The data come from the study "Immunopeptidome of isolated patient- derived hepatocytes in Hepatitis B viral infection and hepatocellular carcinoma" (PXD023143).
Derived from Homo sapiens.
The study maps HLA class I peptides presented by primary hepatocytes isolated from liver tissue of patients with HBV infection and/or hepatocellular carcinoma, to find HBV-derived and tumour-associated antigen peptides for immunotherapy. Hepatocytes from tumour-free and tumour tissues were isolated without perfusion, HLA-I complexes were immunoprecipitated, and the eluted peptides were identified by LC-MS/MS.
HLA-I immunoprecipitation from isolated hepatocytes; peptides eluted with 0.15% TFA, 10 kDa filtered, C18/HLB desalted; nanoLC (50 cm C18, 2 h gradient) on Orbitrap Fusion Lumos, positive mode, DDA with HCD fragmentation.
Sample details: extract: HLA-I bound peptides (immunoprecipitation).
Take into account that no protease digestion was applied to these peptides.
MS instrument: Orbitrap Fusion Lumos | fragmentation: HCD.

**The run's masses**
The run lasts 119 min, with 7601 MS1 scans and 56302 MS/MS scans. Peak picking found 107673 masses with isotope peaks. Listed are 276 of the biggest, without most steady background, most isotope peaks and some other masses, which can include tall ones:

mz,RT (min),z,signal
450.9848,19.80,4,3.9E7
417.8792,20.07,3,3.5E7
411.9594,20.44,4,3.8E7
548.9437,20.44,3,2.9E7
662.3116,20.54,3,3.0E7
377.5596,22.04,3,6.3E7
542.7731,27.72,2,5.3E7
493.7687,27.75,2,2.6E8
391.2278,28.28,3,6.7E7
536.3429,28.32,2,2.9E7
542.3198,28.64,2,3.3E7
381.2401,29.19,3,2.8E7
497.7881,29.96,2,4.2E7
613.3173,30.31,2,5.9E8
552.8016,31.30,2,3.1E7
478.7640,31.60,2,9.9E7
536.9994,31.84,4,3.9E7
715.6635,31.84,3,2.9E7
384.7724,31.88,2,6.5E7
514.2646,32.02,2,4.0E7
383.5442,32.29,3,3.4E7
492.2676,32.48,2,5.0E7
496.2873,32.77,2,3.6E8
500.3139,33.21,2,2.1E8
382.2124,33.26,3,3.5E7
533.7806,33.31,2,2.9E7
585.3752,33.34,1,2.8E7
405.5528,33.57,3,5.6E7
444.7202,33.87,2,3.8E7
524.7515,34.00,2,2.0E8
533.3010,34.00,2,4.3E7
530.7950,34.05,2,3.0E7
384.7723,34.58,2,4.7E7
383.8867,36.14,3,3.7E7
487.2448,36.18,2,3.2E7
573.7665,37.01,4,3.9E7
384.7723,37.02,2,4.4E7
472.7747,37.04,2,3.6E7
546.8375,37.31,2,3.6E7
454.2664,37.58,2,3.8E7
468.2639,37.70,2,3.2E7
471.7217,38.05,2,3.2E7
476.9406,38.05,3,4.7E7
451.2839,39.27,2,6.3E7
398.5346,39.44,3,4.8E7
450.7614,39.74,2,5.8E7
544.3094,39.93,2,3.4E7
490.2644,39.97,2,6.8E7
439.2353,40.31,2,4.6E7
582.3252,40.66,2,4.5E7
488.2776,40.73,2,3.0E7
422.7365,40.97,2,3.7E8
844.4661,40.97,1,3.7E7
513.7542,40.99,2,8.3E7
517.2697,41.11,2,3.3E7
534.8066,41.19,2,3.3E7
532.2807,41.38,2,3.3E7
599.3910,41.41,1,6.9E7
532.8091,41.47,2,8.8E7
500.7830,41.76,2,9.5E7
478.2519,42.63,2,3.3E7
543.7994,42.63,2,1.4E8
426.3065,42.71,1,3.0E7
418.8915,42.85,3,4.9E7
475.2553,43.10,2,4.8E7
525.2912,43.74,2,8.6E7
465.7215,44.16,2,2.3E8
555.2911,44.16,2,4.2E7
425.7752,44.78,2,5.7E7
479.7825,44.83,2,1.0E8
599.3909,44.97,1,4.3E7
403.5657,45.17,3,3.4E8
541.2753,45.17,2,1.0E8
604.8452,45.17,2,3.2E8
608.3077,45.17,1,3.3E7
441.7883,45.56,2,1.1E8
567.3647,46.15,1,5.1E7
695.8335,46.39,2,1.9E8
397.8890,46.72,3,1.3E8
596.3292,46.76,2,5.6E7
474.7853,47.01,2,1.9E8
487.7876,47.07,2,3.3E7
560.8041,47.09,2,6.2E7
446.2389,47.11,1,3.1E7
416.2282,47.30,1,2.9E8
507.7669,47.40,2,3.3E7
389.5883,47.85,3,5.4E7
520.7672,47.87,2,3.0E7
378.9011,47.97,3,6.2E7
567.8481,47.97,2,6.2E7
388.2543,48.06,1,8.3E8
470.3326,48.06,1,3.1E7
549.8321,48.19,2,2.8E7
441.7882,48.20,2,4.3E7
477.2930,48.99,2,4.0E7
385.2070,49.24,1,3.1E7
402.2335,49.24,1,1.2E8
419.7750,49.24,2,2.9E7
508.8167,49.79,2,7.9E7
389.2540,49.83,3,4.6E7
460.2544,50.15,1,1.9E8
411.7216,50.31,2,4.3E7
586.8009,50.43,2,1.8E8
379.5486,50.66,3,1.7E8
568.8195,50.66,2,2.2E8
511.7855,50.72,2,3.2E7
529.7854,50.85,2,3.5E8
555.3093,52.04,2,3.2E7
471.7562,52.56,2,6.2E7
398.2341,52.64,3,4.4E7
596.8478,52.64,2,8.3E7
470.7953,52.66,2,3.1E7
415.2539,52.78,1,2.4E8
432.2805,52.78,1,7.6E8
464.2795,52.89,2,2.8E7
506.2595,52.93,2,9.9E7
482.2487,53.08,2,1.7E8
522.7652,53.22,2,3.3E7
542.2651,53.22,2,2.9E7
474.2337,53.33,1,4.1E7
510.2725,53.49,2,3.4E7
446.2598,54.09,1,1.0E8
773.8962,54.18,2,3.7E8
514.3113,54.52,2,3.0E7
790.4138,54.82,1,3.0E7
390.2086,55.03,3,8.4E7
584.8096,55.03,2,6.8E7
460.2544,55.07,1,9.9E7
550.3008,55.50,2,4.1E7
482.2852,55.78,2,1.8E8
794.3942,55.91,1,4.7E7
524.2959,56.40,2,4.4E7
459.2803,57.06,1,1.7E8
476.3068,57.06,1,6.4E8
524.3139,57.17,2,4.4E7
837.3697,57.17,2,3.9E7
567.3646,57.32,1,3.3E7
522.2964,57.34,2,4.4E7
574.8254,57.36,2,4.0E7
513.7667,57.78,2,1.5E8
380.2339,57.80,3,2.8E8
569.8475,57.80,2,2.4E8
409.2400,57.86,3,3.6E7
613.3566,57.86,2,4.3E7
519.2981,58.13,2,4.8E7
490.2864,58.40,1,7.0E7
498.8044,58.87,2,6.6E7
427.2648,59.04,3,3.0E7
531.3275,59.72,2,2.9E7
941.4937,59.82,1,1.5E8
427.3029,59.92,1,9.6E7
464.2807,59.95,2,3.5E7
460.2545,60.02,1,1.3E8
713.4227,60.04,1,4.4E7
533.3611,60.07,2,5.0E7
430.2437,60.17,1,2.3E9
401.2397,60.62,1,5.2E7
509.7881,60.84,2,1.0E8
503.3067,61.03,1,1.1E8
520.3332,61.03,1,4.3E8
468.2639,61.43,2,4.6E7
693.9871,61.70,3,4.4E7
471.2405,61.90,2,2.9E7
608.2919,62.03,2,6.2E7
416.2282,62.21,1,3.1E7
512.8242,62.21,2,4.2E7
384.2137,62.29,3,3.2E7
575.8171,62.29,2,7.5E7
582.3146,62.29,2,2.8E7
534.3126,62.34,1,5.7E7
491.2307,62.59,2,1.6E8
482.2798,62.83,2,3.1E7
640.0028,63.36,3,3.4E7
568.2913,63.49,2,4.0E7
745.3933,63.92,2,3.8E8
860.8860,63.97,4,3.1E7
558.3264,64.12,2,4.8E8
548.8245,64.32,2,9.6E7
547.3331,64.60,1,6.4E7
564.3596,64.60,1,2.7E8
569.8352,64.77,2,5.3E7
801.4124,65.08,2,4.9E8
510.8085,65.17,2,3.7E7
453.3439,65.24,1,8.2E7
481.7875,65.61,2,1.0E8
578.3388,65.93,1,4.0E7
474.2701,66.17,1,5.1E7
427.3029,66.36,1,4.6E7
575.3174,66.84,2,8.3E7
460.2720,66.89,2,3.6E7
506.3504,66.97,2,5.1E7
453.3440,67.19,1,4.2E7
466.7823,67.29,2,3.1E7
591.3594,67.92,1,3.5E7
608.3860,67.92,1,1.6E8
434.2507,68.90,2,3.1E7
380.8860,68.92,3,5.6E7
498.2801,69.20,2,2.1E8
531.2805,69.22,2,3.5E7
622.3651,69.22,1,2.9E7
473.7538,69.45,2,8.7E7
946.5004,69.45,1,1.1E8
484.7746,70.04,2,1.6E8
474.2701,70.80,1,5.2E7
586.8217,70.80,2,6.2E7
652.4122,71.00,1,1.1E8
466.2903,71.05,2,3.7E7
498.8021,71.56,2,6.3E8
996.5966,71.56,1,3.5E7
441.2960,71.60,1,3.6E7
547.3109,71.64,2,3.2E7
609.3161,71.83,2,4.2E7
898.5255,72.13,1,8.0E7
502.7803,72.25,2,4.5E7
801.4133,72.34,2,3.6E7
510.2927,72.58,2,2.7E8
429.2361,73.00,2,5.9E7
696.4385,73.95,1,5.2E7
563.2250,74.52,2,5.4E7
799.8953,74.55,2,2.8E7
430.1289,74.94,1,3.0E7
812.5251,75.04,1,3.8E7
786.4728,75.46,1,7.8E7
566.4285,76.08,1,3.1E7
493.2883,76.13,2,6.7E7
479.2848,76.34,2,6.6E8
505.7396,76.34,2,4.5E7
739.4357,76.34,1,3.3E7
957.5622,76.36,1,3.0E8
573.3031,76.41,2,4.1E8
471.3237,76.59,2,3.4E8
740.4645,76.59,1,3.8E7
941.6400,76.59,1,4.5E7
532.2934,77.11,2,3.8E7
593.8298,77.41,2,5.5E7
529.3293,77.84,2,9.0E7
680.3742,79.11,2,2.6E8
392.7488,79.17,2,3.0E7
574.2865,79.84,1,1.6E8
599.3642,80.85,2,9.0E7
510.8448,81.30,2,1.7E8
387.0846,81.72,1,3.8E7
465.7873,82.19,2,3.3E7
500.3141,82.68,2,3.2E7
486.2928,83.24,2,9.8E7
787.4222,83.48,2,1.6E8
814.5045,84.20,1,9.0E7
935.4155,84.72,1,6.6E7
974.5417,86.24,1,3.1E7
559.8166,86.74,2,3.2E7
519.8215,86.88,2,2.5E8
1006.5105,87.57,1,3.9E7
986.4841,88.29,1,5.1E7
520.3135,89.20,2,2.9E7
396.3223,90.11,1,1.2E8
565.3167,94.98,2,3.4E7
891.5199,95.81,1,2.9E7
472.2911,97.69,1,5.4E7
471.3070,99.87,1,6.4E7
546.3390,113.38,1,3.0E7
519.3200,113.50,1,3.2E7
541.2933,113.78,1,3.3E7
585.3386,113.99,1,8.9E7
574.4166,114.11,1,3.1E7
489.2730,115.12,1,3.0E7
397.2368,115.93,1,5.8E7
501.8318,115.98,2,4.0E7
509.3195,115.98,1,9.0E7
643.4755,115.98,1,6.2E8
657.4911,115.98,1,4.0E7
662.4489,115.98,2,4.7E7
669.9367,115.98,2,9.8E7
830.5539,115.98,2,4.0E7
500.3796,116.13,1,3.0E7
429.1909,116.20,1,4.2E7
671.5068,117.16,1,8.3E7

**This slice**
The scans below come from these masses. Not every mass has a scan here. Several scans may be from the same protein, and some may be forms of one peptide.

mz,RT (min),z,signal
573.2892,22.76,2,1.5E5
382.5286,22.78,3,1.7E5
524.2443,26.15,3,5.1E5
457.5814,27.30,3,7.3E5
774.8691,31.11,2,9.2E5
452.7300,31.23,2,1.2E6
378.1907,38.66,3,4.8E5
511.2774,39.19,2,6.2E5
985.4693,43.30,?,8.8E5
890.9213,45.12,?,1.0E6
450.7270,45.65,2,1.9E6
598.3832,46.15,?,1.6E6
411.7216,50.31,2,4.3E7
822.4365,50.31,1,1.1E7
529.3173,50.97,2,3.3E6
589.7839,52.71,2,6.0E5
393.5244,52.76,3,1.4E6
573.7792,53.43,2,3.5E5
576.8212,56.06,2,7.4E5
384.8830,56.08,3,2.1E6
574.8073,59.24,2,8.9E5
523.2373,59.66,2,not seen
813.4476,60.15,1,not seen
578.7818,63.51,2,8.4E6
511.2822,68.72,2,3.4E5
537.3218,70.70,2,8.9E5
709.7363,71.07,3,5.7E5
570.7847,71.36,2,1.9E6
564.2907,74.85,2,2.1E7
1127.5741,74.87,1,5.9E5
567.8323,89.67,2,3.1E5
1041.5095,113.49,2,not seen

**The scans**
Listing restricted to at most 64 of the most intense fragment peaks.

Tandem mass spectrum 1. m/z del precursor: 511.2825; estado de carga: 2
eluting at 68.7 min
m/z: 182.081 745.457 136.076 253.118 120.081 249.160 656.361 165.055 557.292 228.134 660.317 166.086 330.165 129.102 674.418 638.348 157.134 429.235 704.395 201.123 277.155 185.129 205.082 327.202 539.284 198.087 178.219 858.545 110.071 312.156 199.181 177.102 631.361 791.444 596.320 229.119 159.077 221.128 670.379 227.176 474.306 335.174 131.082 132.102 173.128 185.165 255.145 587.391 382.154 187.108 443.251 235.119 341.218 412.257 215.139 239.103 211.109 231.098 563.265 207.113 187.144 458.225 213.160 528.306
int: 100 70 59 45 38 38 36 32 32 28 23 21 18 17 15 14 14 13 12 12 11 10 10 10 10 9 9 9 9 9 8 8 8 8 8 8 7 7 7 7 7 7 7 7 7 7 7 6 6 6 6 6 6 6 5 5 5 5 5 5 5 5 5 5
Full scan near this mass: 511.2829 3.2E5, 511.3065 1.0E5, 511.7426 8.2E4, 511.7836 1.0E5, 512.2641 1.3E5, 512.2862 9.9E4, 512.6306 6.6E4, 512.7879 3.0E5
Peak identities:
m/z 182.081: y1
m/z 253.118: y2
m/z 228.134: b2
m/z 327.202: b3
m/z 557.292: b5
m/z 656.361: b6
m/z 211.109: b2-17
m/z 539.284: b5-18
m/z 638.348: b6-18
m/z 312.156: VTE-18 internal
m/z 330.165: VTE internal
m/z 429.235: VTEV internal
m/z 443.251: TEVI internal
m/z 458.225: QVTE internal
m/z 136.076: imm. Y
Leading candidate: VQVTEVIAY
Confidence: very strong, 99%
From: C-C chemokine receptor type 1 (CCR1, P32246)

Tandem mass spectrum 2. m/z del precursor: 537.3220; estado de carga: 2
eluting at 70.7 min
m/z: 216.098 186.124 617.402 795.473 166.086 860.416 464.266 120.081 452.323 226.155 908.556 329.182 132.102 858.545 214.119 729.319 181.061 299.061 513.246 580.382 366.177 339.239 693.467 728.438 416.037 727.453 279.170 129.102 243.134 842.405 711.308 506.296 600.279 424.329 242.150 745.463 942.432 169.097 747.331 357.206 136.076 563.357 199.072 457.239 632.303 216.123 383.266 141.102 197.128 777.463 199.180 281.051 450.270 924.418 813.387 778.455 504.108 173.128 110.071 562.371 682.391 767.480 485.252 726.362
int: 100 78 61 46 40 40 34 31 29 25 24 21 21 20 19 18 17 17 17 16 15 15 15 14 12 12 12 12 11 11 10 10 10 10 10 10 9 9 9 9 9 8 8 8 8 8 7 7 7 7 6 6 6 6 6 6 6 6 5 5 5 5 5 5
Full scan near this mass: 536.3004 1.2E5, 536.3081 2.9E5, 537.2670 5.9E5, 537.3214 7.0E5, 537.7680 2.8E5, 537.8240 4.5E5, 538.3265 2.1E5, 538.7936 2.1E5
Peak identities:
m/z 166.086: y1
m/z 279.170: y2
m/z 617.402: y5
m/z 745.463: y6
m/z 858.545: y7
m/z 216.098: b2
m/z 329.182: b3
m/z 457.239: b4
m/z 682.391: b6
m/z 795.473: b7
m/z 908.556: b8
m/z 728.438: y6-17
m/z 199.072: b2-17
m/z 777.463: b7-18
m/z 767.480: a7
m/z 339.239: PKL internal
m/z 452.323: PKLI internal
m/z 120.081: imm. F
Leading candidate: SQIQPKLIF
Confidence: very strong, 99%
From: Acetoacetyl-CoA synthetase (AACS, Q86V21)
Likely co-fragmented peptide: NVLDHFSEL (2+), giving y1 132.102, b2 214.119, y5 632.303, b6 726.362, y6 747.331, b7 813.387, y7 860.416, b8 942.432

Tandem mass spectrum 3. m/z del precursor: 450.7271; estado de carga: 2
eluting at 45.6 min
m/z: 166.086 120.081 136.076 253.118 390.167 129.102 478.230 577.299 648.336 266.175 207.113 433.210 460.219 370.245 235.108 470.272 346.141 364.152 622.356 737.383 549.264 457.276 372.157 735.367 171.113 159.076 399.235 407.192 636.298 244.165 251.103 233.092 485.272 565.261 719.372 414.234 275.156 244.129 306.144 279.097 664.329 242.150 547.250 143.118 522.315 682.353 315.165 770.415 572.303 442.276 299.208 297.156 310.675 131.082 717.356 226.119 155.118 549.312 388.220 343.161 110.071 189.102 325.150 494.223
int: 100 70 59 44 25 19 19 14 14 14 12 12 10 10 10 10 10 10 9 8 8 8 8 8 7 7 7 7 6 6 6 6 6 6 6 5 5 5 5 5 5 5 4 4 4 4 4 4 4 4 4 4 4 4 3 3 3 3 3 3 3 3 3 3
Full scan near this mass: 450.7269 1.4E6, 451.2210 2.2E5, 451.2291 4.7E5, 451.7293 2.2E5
Peak identities:
m/z 166.086: y1
m/z 253.118: y2
m/z 622.356: y6
m/z 737.383: y7
m/z 279.097: b2
m/z 407.192: b3
m/z 478.230: b4
m/z 577.299: b5
m/z 648.336: b6
m/z 735.367: b7
m/z 235.108: y2-18
m/z 306.144: y3-18
m/z 719.372: y7-18
m/z 390.167: b3-17
m/z 460.219: b4-18
m/z 717.356: b7-18
m/z 251.103: a2
m/z 131.082: AS-28 internal
m/z 143.118: AV-28 internal
m/z 159.076: AS internal
m/z 171.113: AV internal
m/z 242.150: AVA internal
m/z 244.129: DK internal
m/z 299.208: KAV internal
m/z 315.165: DKA internal
m/z 370.245: KAVA internal
m/z 414.234: DKAV internal
m/z 120.081: imm. F
m/z 136.076: imm. Y
Leading candidate: YDKAVASF
Confidence: very strong, 99%
From: Survival motor neuron protein (SMN1, Q16637)

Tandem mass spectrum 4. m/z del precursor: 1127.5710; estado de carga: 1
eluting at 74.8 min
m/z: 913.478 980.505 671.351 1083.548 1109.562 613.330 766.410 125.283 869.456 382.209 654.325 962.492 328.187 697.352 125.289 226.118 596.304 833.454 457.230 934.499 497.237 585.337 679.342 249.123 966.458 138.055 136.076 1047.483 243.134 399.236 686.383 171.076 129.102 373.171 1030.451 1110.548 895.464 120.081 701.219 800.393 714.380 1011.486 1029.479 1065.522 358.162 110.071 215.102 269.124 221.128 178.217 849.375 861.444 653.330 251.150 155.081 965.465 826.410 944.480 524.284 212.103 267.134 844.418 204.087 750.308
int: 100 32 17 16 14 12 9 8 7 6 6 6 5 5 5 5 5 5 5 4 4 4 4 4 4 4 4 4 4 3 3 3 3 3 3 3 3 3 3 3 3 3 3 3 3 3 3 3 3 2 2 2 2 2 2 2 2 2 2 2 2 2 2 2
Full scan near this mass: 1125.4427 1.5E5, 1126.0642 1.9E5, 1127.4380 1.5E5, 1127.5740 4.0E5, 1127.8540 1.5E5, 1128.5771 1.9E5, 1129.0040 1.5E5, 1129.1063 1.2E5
Peak identities:
m/z 267.134: y2
m/z 671.351: y5
m/z 800.393: y6
m/z 913.478: y7
m/z 215.102: b2
m/z 328.187: b3
m/z 457.230: b4
m/z 613.330: b5
m/z 714.380: b6
m/z 861.444: b7
m/z 962.492: b8
m/z 249.123: y2-18
m/z 497.237: y4-18
m/z 654.325: y5-17
m/z 895.464: y7-18
m/z 1011.486: y8-17
m/z 596.304: b5-17
m/z 697.352: b6-17
m/z 844.418: b7-17
m/z 944.480: b8-18
m/z 585.337: a5
m/z 686.383: a6
m/z 833.454: a7
m/z 934.499: a8
m/z 1109.562: precursor-18
m/z 1110.548: precursor-17
m/z 243.134: LE internal
m/z 358.162: DLE internal
m/z 399.236: LER internal
m/z 120.081: imm. F
Leading candidate: VDLERTFTF
Confidence: very strong, 99%
From: GMP reductase 1 (GMPR, P36959)

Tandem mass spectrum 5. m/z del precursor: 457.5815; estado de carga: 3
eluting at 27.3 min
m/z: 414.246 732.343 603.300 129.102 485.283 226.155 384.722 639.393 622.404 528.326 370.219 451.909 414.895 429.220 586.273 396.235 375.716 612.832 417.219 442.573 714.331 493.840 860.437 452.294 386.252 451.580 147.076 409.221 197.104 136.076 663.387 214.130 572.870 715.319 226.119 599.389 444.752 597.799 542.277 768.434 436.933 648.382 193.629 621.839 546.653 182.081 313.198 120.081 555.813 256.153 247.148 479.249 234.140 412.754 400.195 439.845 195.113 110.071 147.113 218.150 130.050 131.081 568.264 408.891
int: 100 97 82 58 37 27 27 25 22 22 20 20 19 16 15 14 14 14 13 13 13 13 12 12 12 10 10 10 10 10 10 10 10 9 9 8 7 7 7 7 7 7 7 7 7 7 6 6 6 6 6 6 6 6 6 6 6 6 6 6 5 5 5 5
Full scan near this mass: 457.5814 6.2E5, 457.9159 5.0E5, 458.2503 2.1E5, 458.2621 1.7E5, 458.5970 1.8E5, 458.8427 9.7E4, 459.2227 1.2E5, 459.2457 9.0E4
Peak identities:
m/z 147.076: y1
m/z 417.219: y3
m/z 603.300: y4
m/z 732.343: y5
m/z 860.437: y6
m/z 479.249: y7^2+
m/z 214.130: b2
m/z 313.198: b3
m/z 414.246: b4
m/z 256.153: b5^2+
m/z 639.393: b6
m/z 768.434: b7
m/z 384.722: b7^2+
m/z 555.813: b9^2+
m/z 612.832: b10^2+
m/z 130.050: y1-17
m/z 400.195: y3-17
m/z 586.273: y4-17
m/z 714.331: y5-18
m/z 715.319: y5-17
m/z 197.104: b2-17
m/z 396.235: b4-18
m/z 247.148: b5-18^2+
m/z 375.716: b7-18^2+
m/z 386.252: a4
m/z 451.580: precursor-18^3+
m/z 451.909: precursor-17^3+
m/z 226.155: PK internal
Leading candidate: GRVTPKEWRNQ
Confidence: very strong, 99%
From: Cytochrome c oxidase subunit 7B, mitochondrial (COX7B, P24311)

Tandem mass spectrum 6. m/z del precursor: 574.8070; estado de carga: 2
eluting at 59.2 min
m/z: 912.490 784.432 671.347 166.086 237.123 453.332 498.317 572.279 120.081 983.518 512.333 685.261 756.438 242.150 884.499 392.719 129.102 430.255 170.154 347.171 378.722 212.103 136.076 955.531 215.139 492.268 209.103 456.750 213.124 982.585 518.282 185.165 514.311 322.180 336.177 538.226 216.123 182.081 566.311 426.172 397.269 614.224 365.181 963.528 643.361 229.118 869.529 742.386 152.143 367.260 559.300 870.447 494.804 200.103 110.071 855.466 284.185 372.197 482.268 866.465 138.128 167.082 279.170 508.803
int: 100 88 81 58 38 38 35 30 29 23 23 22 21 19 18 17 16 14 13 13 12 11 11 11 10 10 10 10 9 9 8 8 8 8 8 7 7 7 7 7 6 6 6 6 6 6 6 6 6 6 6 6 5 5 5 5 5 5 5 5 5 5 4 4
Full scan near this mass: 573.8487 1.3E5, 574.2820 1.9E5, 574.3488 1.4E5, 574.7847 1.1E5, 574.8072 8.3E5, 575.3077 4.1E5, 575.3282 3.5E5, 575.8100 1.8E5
Peak identities:
m/z 166.086: y1
m/z 237.123: y2
m/z 365.181: y3
m/z 372.197: b3
m/z 572.279: b5
m/z 671.347: b6
m/z 336.177: b6^2+
m/z 784.432: b7
m/z 392.719: b7^2+
m/z 912.490: b8
m/z 456.750: b8^2+
m/z 492.268: b9^2+
m/z 347.171: y3-18
m/z 756.438: a7
m/z 884.499: a8
m/z 200.103: QA internal
m/z 229.118: EV internal
m/z 242.150: LQ internal
m/z 120.081: imm. F
Leading candidate: SQRAEVLQAF
Confidence: very strong, 99%
From: Inositol 1,4,5-trisphosphate-gated calcium channel ITPR2 (ITPR2, Q14571)

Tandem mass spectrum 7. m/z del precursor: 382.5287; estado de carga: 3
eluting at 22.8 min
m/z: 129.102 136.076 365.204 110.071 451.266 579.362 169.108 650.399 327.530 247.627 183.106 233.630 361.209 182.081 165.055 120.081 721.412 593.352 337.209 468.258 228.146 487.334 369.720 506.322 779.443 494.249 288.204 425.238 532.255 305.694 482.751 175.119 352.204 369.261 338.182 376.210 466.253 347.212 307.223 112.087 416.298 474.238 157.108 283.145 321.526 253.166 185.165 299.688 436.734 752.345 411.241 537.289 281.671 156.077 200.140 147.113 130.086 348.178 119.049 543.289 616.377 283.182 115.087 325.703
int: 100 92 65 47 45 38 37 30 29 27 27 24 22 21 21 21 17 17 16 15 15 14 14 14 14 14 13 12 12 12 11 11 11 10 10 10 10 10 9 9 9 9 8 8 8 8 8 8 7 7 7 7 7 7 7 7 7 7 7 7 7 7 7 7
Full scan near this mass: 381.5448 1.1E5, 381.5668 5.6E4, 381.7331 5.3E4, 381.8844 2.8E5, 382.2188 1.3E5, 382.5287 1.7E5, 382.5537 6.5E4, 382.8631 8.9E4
Peak identities:
m/z 182.081: y1
m/z 369.261: b3
m/z 506.322: b4
m/z 593.352: b5
m/z 721.412: b6
m/z 361.209: b6^2+
m/z 425.238: b7^2+
m/z 482.751: b8^2+
m/z 352.204: b6-18^2+
m/z 474.238: b8-17^2+
m/z 185.165: a2
m/z 110.071: imm. H
m/z 112.087: imm. R-17
m/z 136.076: imm. Y
Leading candidate: VLRHSQQDY
Confidence: very strong, 99%
From: Inositol 1,4,5-trisphosphate-gated calcium channel ITPR2 (ITPR2, Q14571) (or a close relative)
Likely co-fragmented peptide: RAHEAKIRY (3+), giving b2 228.146, y2 338.182, b3 365.204, y3 451.266, b4 494.249, y4 579.362, y5 650.399, y6 779.443

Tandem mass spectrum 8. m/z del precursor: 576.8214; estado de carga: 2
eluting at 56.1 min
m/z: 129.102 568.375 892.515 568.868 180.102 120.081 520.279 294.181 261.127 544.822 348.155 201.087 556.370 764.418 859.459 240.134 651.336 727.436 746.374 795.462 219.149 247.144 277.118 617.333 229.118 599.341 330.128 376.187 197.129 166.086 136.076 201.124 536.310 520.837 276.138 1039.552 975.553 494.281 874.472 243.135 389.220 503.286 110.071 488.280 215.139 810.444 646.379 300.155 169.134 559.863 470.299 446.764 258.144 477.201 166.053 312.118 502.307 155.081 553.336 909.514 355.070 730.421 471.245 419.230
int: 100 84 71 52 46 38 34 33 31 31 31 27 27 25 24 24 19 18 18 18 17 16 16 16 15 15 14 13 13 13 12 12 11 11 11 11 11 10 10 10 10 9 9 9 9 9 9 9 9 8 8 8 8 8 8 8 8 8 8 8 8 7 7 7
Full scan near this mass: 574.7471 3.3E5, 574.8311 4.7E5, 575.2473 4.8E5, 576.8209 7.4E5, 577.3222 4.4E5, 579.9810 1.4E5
Peak identities:
m/z 166.086: y1
m/z 294.181: y2
m/z 536.310: y4
m/z 651.336: y5
m/z 764.418: y6
m/z 892.515: y7
m/z 446.764: y7^2+
m/z 1039.552: y8
m/z 520.279: y8^2+
m/z 261.127: b2
m/z 389.220: b3
m/z 502.307: b4
m/z 617.333: b5
m/z 730.421: b6
m/z 859.459: b7
m/z 494.281: b8^2+
m/z 975.553: y8-64
m/z 488.280: y8-64^2+
m/z 197.129: b2-64
m/z 553.336: b5-64
m/z 795.462: b7-64
m/z 544.822: precursor-64^2+
m/z 470.299: KIDI internal
m/z 471.245: IDIE internal
m/z 120.081: imm. F
Leading candidate: IM[Oxidation]KIDIEKF
Confidence: very strong, 99%
From: Transcription elongation factor SPT6 (SUPT6H, Q7KZ85)

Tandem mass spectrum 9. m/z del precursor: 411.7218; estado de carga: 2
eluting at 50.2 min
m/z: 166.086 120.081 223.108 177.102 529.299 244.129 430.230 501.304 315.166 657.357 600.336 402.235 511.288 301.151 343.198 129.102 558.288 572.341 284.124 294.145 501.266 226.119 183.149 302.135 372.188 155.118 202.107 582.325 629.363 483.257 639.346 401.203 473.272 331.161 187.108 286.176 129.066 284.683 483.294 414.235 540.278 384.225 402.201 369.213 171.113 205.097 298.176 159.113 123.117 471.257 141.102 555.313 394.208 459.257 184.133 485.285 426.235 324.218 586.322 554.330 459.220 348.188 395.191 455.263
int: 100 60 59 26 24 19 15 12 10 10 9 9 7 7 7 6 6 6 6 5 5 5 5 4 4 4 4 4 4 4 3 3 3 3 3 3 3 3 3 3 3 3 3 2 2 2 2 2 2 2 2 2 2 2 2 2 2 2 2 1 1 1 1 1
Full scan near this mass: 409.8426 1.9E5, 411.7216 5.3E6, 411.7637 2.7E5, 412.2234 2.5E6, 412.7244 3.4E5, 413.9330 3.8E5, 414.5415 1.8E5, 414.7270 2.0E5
Peak identities:
m/z 166.086: y1
m/z 223.108: y2
m/z 294.145: y3
m/z 244.129: b2
m/z 331.161: b3
m/z 430.230: b4
m/z 529.299: b5
m/z 600.336: b6
m/z 657.357: b7
m/z 205.097: y2-18
m/z 226.119: b2-18
m/z 511.288: b5-18
m/z 582.325: b6-18
m/z 639.346: b7-18
m/z 402.235: a4
m/z 501.304: a5
m/z 572.341: a6
m/z 629.363: a7
m/z 129.066: AG internal
m/z 159.113: SV-28 internal
m/z 171.113: VA internal
m/z 187.108: SV internal
m/z 284.124: DSV-18 internal
m/z 286.176: SVV internal
m/z 302.135: DSV internal
m/z 401.203: DSVV internal
m/z 120.081: imm. F
Leading candidate: KDSVVAGF
Confidence: very strong, 99%
From: Elongation factor 2 (EEF2, P13639)

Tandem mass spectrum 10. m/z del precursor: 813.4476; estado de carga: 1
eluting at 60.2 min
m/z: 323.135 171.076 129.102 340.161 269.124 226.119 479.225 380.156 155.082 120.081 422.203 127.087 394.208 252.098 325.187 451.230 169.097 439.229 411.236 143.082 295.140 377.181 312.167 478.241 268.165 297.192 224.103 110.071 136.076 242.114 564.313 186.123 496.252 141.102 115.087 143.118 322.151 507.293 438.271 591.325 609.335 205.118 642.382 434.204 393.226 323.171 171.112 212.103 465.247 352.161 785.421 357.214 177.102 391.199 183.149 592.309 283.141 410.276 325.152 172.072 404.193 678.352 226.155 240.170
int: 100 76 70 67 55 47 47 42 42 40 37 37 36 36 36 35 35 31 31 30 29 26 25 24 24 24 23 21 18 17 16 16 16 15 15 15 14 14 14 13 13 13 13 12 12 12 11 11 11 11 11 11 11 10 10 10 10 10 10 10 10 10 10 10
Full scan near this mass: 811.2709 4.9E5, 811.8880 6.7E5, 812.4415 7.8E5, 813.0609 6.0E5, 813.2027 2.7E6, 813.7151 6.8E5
Peak identities:
m/z 205.118: y2
m/z 642.382: y7
m/z 172.072: b2
m/z 269.124: b3
m/z 340.161: b4
m/z 439.229: b5
m/z 496.252: b6
m/z 609.335: b7
m/z 357.214: y4-18
m/z 322.151: b4-18
m/z 323.135: b4-17
m/z 422.203: b5-17
m/z 478.241: b6-18
m/z 479.225: b6-17
m/z 591.325: b7-18
m/z 592.309: b7-17
m/z 678.352: b8-18
m/z 312.167: a4
m/z 411.236: a5
m/z 226.119: GPA internal
m/z 268.165: PAV internal
m/z 325.187: GPAV internal
m/z 438.271: PAVGI internal
Leading candidate: NGPAVGISV
Confidence: very strong, 99%
From: Enoyl-CoA delta isomerase 2 (ECI2, O75521)

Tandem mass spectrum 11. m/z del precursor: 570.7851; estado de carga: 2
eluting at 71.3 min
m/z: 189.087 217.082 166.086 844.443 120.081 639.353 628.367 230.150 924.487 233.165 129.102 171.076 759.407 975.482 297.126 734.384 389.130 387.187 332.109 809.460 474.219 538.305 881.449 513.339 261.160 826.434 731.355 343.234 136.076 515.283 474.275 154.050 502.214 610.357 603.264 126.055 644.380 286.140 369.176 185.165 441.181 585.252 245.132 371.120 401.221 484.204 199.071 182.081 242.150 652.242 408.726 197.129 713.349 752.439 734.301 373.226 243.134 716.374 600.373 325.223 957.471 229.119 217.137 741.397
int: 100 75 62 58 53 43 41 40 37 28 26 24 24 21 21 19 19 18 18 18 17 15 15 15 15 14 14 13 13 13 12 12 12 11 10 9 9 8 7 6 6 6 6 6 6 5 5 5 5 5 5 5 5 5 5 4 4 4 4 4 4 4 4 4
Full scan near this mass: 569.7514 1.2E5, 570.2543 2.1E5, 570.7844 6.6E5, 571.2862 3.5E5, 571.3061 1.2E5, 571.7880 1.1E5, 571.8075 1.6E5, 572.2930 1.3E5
Peak identities:
m/z 166.086: y1
m/z 297.126: y2
m/z 538.305: y4
m/z 639.353: y5
m/z 752.439: y6
m/z 809.460: y7
m/z 924.487: y8
m/z 217.082: b2
m/z 332.109: b3
m/z 389.130: b4
m/z 502.214: b5
m/z 603.264: b6
m/z 731.355: b7
m/z 844.443: b8
m/z 975.482: b9
m/z 199.071: b2-18
m/z 371.120: b4-18
m/z 484.204: b5-18
m/z 585.252: b6-18
m/z 713.349: b7-18
m/z 826.434: b8-18
m/z 957.471: b9-18
m/z 189.087: a2
m/z 474.219: a5
m/z 217.137: IM-28 internal
m/z 230.150: TK internal
m/z 245.132: IM internal
m/z 286.140: DGI internal
m/z 325.223: ITK-18 internal
m/z 343.234: ITK internal
m/z 373.226: KIM internal
m/z 387.187: DGIT internal
m/z 474.275: TKIM internal
m/z 120.081: imm. F
Leading candidate: SEDGITKIMF
Confidence: very strong, 99%
From: Enoyl-CoA delta isomerase 2 (ECI2, O75521)

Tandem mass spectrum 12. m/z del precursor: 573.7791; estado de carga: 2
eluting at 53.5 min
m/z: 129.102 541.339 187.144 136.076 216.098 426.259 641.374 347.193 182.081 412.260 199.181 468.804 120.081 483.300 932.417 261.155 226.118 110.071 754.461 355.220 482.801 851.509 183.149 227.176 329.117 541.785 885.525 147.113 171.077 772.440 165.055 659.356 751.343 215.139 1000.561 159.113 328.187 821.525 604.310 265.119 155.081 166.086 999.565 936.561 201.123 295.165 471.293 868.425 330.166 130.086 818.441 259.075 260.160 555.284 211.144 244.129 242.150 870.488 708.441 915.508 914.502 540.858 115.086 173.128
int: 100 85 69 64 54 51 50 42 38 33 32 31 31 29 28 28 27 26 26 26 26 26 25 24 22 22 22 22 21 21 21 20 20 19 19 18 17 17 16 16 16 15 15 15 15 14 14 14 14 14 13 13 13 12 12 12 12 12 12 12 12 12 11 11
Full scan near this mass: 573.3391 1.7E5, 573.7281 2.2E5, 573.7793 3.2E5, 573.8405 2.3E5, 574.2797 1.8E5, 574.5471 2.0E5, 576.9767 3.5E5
Peak identities:
m/z 182.081: y1
m/z 329.117: y2
m/z 932.417: y7
m/z 215.139: b2
m/z 471.293: b4
m/z 818.441: b7
m/z 265.119: y2-64
m/z 868.425: y7-64
m/z 187.144: a2
m/z 120.081: imm. F
m/z 136.076: imm. Y
Leading candidate: TLKQFAEM[Oxidation]Y
Confidence: very strong, 99%
From: Elongation factor 2 (EEF2, P13639)
Likely co-fragmented peptide: RLLEM[Oxidation]ILNK (2+), giving y1 147.113, y2 261.155, b5 659.356, b6 772.440, b7 885.525, b8 999.565

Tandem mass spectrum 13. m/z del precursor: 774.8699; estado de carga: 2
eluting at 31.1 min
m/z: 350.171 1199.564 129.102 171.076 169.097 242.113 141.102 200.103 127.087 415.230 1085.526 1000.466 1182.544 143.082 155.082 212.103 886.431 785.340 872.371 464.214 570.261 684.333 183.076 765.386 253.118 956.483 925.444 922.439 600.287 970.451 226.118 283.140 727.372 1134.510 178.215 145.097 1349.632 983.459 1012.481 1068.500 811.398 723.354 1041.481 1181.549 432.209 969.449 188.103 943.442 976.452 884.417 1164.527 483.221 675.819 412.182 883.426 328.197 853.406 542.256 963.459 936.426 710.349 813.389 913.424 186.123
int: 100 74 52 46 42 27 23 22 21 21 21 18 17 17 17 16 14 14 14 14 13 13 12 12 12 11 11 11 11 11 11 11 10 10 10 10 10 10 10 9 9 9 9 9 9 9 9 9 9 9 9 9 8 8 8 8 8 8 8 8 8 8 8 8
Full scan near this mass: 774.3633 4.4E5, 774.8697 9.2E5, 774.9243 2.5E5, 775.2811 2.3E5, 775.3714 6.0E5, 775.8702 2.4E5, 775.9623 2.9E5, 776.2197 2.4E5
Peak identities:
m/z 253.118: y2
m/z 350.171: y3
m/z 464.214: y4
m/z 1134.510: y10
m/z 1349.632: y12
m/z 200.103: b2
m/z 328.197: b3
m/z 415.230: b4
m/z 727.372: b7
m/z 956.483: b9
m/z 1085.526: b10
m/z 1199.564: b11
m/z 600.287: b11^2+
m/z 684.333: b13^2+
m/z 183.076: b2-17
m/z 710.349: b7-17
m/z 811.398: b8-17
m/z 1068.500: b10-17
m/z 1181.549: b11-18
m/z 1182.544: b11-17
m/z 675.819: b13-17^2+
m/z 141.102: PA-28 internal
m/z 169.097: PA internal
m/z 212.103: NP internal
m/z 283.140: NPA internal
m/z 412.182: ENPA internal
m/z 542.256: PTNTQ internal
Leading candidate: AQKSPTNTQENPAY
Confidence: very strong, 99%
From: Peroxisomal acyl-coenzyme A oxidase 2 (ACOX2, Q99424)

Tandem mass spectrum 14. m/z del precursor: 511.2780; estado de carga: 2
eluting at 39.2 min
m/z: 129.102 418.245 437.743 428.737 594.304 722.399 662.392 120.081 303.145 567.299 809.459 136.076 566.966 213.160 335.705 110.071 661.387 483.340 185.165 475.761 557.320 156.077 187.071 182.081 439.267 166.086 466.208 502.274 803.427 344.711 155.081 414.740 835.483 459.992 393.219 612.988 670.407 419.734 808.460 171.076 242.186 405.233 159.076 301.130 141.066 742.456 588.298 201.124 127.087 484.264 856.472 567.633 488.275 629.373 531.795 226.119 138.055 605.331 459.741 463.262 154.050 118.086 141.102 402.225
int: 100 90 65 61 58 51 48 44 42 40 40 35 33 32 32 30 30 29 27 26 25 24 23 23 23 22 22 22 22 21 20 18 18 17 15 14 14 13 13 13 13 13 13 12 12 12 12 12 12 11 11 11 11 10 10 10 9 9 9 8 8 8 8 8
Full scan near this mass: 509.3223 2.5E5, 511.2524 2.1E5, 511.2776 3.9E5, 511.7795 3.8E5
Peak identities:
m/z 166.086: y1
m/z 303.145: y2
m/z 466.208: y3
m/z 594.304: y4
m/z 722.399: y5
m/z 835.483: y6
m/z 418.245: y6^2+
m/z 475.761: y7^2+
m/z 187.071: b2
m/z 856.472: b7
m/z 428.737: b7^2+
m/z 419.734: b7-18^2+
m/z 159.076: a2
m/z 502.274: precursor-18^2+
m/z 557.320: KKYH internal
m/z 110.071: imm. H
m/z 120.081: imm. F
m/z 136.076: imm. Y
Leading candidate: ADLKKYHF
Confidence: very strong, 99%
From: Ubiquitin-like modifier-activating enzyme ATG7 (ATG7, O95352)

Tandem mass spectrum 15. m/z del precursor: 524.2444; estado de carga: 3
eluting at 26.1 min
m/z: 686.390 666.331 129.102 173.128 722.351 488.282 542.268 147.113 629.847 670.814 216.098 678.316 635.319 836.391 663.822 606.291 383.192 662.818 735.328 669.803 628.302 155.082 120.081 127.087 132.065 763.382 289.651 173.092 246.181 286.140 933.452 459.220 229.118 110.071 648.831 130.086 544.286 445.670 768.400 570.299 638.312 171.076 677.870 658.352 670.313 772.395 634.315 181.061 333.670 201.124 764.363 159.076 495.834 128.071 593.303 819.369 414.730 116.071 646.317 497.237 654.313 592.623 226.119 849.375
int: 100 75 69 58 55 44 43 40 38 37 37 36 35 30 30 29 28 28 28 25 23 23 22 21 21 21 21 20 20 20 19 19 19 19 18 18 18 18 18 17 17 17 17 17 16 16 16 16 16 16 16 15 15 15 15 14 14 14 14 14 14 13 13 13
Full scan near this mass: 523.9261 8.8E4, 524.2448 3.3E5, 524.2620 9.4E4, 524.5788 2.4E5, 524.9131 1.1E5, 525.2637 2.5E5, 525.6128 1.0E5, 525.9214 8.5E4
Peak identities:
m/z 147.113: y1
m/z 246.181: y2
m/z 488.282: y4
m/z 635.319: y5
m/z 722.351: y6
m/z 836.391: y7
m/z 678.316: y11^2+
m/z 216.098: b2
m/z 459.220: b4
m/z 606.291: b5
m/z 735.328: b6
m/z 849.375: b7
m/z 129.102: y1-18
m/z 130.086: y1-17
m/z 658.352: y6-64
m/z 772.395: y7-64
m/z 819.369: y7-17
m/z 646.317: y11-64^2+
m/z 669.803: y11-17^2+
m/z 120.081: imm. F
Leading candidate: SQKDFENSM[Oxidation]NQVK
Confidence: very strong, 99%
From: Enoyl-CoA delta isomerase 2 (ECI2, O75521)

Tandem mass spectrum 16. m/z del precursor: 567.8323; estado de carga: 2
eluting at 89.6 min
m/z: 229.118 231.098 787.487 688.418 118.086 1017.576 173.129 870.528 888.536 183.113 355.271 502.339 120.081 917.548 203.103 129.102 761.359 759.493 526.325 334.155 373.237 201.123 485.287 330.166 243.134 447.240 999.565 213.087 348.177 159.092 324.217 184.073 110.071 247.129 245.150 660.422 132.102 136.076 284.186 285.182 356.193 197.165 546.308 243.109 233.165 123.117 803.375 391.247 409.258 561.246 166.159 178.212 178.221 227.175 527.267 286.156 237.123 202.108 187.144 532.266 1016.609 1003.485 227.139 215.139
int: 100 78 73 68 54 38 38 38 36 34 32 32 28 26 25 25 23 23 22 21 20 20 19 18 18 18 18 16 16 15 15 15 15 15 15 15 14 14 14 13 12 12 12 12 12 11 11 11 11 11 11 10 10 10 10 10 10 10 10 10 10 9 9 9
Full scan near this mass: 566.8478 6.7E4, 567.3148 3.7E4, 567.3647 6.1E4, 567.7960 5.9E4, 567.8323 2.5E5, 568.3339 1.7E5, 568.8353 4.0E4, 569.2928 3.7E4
Peak identities:
m/z 118.086: y1
m/z 247.129: y2
m/z 348.177: y3
m/z 447.240: y4
m/z 355.271: b3
m/z 502.339: b4
m/z 688.418: b5
m/z 787.487: b6
m/z 888.536: b7
m/z 1017.576: b8
m/z 229.118: y2-18
m/z 330.166: y3-18
m/z 870.528: b7-18
m/z 999.565: b8-18
m/z 660.422: a5
m/z 759.493: a6
m/z 173.129: VT-28 internal
m/z 183.113: VT-18 internal
m/z 201.123: VT internal
m/z 203.103: TE-28 internal
m/z 213.087: TE-18 internal
m/z 227.175: LL internal
m/z 231.098: TE internal
m/z 286.156: WV internal
m/z 334.155: FW internal
m/z 546.308: LFWV internal
m/z 120.081: imm. F
m/z 159.092: imm. W
Leading candidate: KLLFWVTEV
Confidence: very strong, 99%
From: Nucleoporin Nup37 (NUP37, Q8NFH4)

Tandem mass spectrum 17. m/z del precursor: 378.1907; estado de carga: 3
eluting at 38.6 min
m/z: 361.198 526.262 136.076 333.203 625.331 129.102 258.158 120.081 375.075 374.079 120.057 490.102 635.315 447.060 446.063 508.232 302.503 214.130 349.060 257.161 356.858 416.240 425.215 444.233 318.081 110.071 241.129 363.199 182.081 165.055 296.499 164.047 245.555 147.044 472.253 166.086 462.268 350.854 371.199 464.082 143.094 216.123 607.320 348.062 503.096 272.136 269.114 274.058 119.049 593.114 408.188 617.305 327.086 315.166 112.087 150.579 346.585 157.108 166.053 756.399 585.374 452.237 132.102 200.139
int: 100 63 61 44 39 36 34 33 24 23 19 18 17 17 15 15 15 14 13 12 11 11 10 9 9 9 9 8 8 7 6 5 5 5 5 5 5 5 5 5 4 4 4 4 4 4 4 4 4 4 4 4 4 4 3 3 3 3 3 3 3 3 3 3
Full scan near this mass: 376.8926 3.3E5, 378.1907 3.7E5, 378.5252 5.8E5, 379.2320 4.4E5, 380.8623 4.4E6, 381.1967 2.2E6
Peak identities:
m/z 182.081: y1
m/z 269.114: y2
m/z 425.215: y3
m/z 526.262: y4
m/z 625.331: y5
m/z 214.130: b2
m/z 361.198: b3
m/z 508.232: b4
m/z 408.188: y3-17
m/z 607.320: y5-18
m/z 444.233: b4-64
m/z 333.203: a3
m/z 356.858: precursor-64^3+
m/z 258.158: TR internal
m/z 112.087: imm. R-17
m/z 120.081: imm. F
m/z 136.076: imm. Y
Leading candidate: RGFM[Oxidation]VTRSY
Confidence: very strong, 99%
From: Serpin H1 (SERPINH1, P50454)

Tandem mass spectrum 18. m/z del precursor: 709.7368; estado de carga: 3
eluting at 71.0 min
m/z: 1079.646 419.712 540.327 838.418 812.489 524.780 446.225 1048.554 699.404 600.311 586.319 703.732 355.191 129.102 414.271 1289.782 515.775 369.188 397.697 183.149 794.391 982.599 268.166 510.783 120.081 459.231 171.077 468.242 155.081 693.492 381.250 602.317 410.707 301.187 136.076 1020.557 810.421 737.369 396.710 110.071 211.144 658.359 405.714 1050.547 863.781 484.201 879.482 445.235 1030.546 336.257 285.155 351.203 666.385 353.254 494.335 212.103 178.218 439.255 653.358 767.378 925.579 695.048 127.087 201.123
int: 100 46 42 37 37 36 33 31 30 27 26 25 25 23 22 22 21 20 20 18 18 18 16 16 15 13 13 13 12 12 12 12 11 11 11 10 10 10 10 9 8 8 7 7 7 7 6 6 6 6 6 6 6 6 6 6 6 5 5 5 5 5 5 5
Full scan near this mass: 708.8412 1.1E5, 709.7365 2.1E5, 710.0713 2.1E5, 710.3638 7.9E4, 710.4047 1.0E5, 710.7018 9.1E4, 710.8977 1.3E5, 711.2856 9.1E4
Peak identities:
m/z 301.187: y3
m/z 414.271: y4
m/z 586.319: y6
m/z 699.404: y7
m/z 812.489: y8
m/z 925.579: y9
m/z 982.599: y10
m/z 1079.646: y11
m/z 540.327: y11^2+
m/z 1289.782: y13
m/z 600.311: b5
m/z 737.369: b6
m/z 369.188: b6^2+
m/z 838.418: b7
m/z 419.712: b7^2+
m/z 468.242: b8^2+
m/z 1048.554: b9
m/z 524.780: b9^2+
m/z 658.359: b12^2+
m/z 129.102: y1-18
m/z 410.707: b7-18^2+
m/z 459.231: b8-18^2+
m/z 1030.546: b9-18
m/z 515.775: b9-18^2+
m/z 810.421: a7
m/z 1020.557: a9
m/z 703.732: precursor-18^3+
m/z 127.087: PG-28 internal
m/z 155.081: PG internal
m/z 183.149: PL-28 internal
m/z 201.123: SL internal
m/z 211.144: PL internal
m/z 268.166: LPG internal
m/z 381.250: LPGI internal
m/z 494.335: PGIII internal
m/z 110.071: imm. H
Leading candidate: RSLQDHTPLPGIIIGDIGPK
Confidence: very strong, 99%
From: Peroxisomal acyl-coenzyme A oxidase 2 (ACOX2, Q99424)

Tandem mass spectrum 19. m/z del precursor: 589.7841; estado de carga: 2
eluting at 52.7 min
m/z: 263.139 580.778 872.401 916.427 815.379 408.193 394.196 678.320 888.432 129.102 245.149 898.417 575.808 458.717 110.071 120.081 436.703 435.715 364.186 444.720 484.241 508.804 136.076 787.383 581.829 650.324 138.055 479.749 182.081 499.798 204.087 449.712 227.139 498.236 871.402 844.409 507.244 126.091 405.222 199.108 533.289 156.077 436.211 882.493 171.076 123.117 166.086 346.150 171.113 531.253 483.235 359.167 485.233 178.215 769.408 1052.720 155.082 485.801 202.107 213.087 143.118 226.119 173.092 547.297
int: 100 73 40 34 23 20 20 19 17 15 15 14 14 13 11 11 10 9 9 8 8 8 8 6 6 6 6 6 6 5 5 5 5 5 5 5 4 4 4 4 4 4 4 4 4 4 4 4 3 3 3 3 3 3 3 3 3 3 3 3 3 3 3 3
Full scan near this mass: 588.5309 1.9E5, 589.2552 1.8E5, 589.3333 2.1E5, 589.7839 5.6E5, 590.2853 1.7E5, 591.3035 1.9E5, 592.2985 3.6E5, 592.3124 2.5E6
Peak identities:
m/z 166.086: y1
m/z 263.139: y2
m/z 364.186: y3
m/z 359.167: b3
m/z 531.253: b5
m/z 678.320: b6
m/z 815.379: b7
m/z 408.193: b7^2+
m/z 916.427: b8
m/z 458.717: b8^2+
m/z 507.244: b9^2+
m/z 483.235: y4-18
m/z 479.749: y8-18^2+
m/z 898.417: b8-18
m/z 449.712: b8-18^2+
m/z 498.236: b9-18^2+
m/z 650.324: a6
m/z 787.383: a7
m/z 888.432: a8
m/z 580.778: precursor-18^2+
m/z 155.082: AT-18 internal
m/z 171.113: TP-28 internal
m/z 173.092: AT internal
m/z 199.108: TP internal
m/z 110.071: imm. H
m/z 120.081: imm. F
Leading candidate: SDRATFHTPF
Confidence: very strong, 99%
From: Enoyl-CoA delta isomerase 2 (ECI2, O75521)

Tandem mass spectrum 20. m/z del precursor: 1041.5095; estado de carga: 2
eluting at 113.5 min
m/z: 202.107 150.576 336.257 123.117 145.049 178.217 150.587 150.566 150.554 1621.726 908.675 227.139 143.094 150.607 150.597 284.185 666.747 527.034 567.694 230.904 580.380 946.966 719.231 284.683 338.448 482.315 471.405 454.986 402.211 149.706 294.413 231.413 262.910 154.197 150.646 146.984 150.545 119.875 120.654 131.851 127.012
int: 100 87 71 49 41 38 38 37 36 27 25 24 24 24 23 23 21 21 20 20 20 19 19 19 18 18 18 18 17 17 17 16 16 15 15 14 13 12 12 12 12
Peak identities: no assignments
Leading candidate: no reliable match

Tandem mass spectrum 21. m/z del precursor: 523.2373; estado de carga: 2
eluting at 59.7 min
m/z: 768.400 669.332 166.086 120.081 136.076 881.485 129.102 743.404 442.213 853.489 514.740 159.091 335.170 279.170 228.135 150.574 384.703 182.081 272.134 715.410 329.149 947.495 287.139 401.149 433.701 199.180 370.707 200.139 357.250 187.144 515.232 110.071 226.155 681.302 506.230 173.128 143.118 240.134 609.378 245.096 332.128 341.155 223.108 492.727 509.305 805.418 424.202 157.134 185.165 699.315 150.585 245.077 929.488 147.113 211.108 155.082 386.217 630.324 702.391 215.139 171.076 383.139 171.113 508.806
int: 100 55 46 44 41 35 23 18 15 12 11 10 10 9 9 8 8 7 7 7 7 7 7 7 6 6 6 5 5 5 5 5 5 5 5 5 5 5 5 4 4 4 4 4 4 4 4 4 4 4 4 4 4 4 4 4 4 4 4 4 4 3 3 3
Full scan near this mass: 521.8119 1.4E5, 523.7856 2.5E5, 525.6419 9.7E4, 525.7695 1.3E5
Peak identities:
m/z 166.086: y1
m/z 329.149: y2
m/z 228.135: b2
m/z 211.108: b2-17
m/z 699.315: b7-18
m/z 200.139: a2
m/z 332.128: PM[Oxidation]S internal
m/z 120.081: imm. F
m/z 136.076: imm. Y
Leading candidate: VQAPM[Oxidation]SSYF
Confidence: strong, 90%
From: Inositol 1,4,5-trisphosphate-gated calcium channel ITPR2 (ITPR2, Q14571)

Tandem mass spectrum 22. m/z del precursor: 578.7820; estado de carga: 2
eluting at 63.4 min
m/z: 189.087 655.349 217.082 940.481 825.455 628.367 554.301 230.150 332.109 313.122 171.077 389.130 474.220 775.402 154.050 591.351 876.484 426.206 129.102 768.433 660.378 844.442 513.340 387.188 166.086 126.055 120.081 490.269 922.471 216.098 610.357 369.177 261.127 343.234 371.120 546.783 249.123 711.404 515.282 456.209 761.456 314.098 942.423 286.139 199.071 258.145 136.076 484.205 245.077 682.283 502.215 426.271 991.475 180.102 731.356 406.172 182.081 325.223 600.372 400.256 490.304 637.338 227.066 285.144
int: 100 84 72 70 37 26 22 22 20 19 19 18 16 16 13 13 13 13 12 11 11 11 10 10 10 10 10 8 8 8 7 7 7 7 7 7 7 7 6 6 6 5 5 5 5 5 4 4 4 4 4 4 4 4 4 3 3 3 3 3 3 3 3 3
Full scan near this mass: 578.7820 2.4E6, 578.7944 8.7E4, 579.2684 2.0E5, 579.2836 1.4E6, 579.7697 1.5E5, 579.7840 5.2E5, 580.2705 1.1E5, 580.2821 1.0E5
Against scan 11, this peptide measures about 15.99 Da heavier. Recurring here: scan 11's b2, b3, b4, b5, b7, b8 and y1. Moved by the same mass: scan 11's b9 to 991.475, y2 to 313.122, y4 to 554.301, y5 to 655.349, y6 to 768.433.
Peak identities:
m/z 166.086: y1
m/z 313.122: y2
m/z 426.206: y3
m/z 554.301: y4
m/z 655.349: y5
m/z 768.433: y6
m/z 825.455: y7
m/z 940.481: y8
m/z 217.082: b2
m/z 332.109: b3
m/z 389.130: b4
m/z 502.215: b5
m/z 731.356: b7
m/z 844.442: b8
m/z 991.475: b9
m/z 249.123: y2-64
m/z 490.304: y4-64
m/z 591.351: y5-64
m/z 637.338: y5-18
m/z 761.456: y7-64
m/z 876.484: y8-64
m/z 922.471: y8-18
m/z 199.071: b2-18
m/z 314.098: b3-18
m/z 371.120: b4-18
m/z 484.205: b5-18
m/z 189.087: a2
m/z 474.220: a5
m/z 546.783: precursor-64^2+
m/z 227.066: ED-18 internal
m/z 230.150: TK internal
m/z 245.077: ED internal
m/z 261.127: IM[Oxidation] internal
m/z 286.139: DGI internal
m/z 325.223: ITK-18 internal
m/z 343.234: ITK internal
m/z 387.188: DGIT internal
m/z 400.256: GITK internal
m/z 490.269: TKIM[Oxidation] internal
m/z 120.081: imm. F
Leading candidate: SEDGITKIM[Oxidation]F
Confidence: very strong, 99%
From: Enoyl-CoA delta isomerase 2 (ECI2, O75521)

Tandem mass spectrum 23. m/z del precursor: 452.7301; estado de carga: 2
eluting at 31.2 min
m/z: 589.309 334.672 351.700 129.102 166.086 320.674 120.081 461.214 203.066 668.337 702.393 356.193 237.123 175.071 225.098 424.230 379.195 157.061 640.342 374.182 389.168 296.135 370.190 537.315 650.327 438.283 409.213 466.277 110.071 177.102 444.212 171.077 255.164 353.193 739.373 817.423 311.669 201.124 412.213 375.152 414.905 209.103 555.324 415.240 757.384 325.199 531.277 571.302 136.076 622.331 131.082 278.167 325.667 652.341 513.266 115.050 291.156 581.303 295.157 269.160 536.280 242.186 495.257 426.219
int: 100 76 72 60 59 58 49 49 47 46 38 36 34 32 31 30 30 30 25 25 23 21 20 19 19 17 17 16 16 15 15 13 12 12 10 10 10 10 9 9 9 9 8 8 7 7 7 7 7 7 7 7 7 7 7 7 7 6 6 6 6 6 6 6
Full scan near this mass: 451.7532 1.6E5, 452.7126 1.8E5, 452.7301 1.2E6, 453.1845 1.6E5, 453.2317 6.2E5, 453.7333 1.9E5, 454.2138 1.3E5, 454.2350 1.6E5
Peak identities:
m/z 166.086: y1
m/z 237.123: y2
m/z 374.182: y3
m/z 461.214: y4
m/z 589.309: y5
m/z 295.157: y5^2+
m/z 702.393: y6
m/z 351.700: y6^2+
m/z 817.423: y7
m/z 409.213: y7^2+
m/z 203.066: b2
m/z 531.277: b5
m/z 668.337: b6
m/z 334.672: b6^2+
m/z 739.373: b7
m/z 370.190: b7^2+
m/z 571.302: y5-18
m/z 513.266: b5-18
m/z 650.327: b6-18
m/z 325.667: b6-18^2+
m/z 175.071: a2
m/z 640.342: a6
m/z 444.212: precursor-17^2+
m/z 209.103: HA internal
m/z 225.098: SH internal
m/z 242.186: IK internal
m/z 296.135: SHA internal
m/z 353.193: KSH internal
m/z 424.230: KSHA internal
m/z 466.277: IKSH internal
m/z 110.071: imm. H
m/z 120.081: imm. F
Leading candidate: SDIKSHAF
Confidence: very strong, 99%
From: Protein kinase C zeta type (PRKCZ, Q05513)

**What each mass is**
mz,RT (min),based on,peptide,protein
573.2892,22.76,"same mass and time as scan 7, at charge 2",VLRHSQQDY,ITPR2 (or a close relative)
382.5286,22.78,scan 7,VLRHSQQDY,ITPR2 (or a close relative)
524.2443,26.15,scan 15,SQKDFENSM[Oxidation]NQVK,ECI2
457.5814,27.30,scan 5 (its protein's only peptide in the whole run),GRVTPKEWRNQ,COX7B (rests on one peptide)
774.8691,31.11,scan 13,AQKSPTNTQENPAY,ACOX2
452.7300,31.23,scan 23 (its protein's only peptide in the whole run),SDIKSHAF,PRKCZ (rests on one peptide)
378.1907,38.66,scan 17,RGFM[Oxidation]VTRSY,SERPINH1
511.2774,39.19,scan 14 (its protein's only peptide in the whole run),ADLKKYHF,ATG7 (rests on one peptide)
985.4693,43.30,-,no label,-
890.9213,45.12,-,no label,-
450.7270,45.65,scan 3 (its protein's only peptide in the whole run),YDKAVASF,SMN1 (rests on one peptide)
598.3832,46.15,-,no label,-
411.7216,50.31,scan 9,KDSVVAGF,EEF2
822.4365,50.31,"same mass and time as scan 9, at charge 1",KDSVVAGF,EEF2
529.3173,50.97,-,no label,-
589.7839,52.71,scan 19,SDRATFHTPF,ECI2
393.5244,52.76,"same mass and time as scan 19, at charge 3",SDRATFHTPF,ECI2
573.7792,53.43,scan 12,TLKQFAEM[Oxidation]Y,EEF2
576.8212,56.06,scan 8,IM[Oxidation]KIDIEKF,SUPT6H
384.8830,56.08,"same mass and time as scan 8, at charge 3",IM[Oxidation]KIDIEKF,SUPT6H
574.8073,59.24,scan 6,SQRAEVLQAF,ITPR2
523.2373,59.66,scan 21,VQAPM[Oxidation]SSYF,ITPR2
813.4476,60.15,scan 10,NGPAVGISV,ECI2
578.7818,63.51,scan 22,SEDGITKIM[Oxidation]F,ECI2
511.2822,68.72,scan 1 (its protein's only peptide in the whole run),VQVTEVIAY,CCR1 (rests on one peptide)
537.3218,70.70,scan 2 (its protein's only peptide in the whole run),SQIQPKLIF,AACS (rests on one peptide)
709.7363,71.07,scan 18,RSLQDHTPLPGIIIGDIGPK,ACOX2
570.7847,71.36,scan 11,SEDGITKIMF,ECI2
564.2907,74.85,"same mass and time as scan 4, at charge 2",VDLERTFTF,GMPR
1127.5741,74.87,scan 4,VDLERTFTF,GMPR
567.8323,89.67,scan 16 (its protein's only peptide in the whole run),KLLFWVTEV,NUP37 (rests on one peptide)
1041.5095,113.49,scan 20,no label,-

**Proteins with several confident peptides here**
- Scans 6, 7 and 21: 3 peptides of Inositol 1,4,5-trisphosphate-gated calcium channel ITPR2 (ITPR2, Q14571). These scans cover residues 559-567, 896-904 and 1085-1094 of its 2701 residues. 1 of the peptides could also come from a close relative.
- Scans 9 and 12: 2 peptides of Elongation factor 2 (EEF2, P13639). These scans cover residues 224-232 and 676-683 of its 858 residues.
- Scans 10, 11, 15, 19 and 22: 4 peptides of Enoyl-CoA delta isomerase 2 (ECI2, O75521). These scans cover residues 39-51, 146-155, 243-251 and 263-272 of its 394 residues.
- Scans 13 and 18: 2 peptides of Peroxisomal acyl-coenzyme A oxidase 2 (ACOX2, Q99424). These scans cover residues 225-244 and 653-666 of its 681 residues.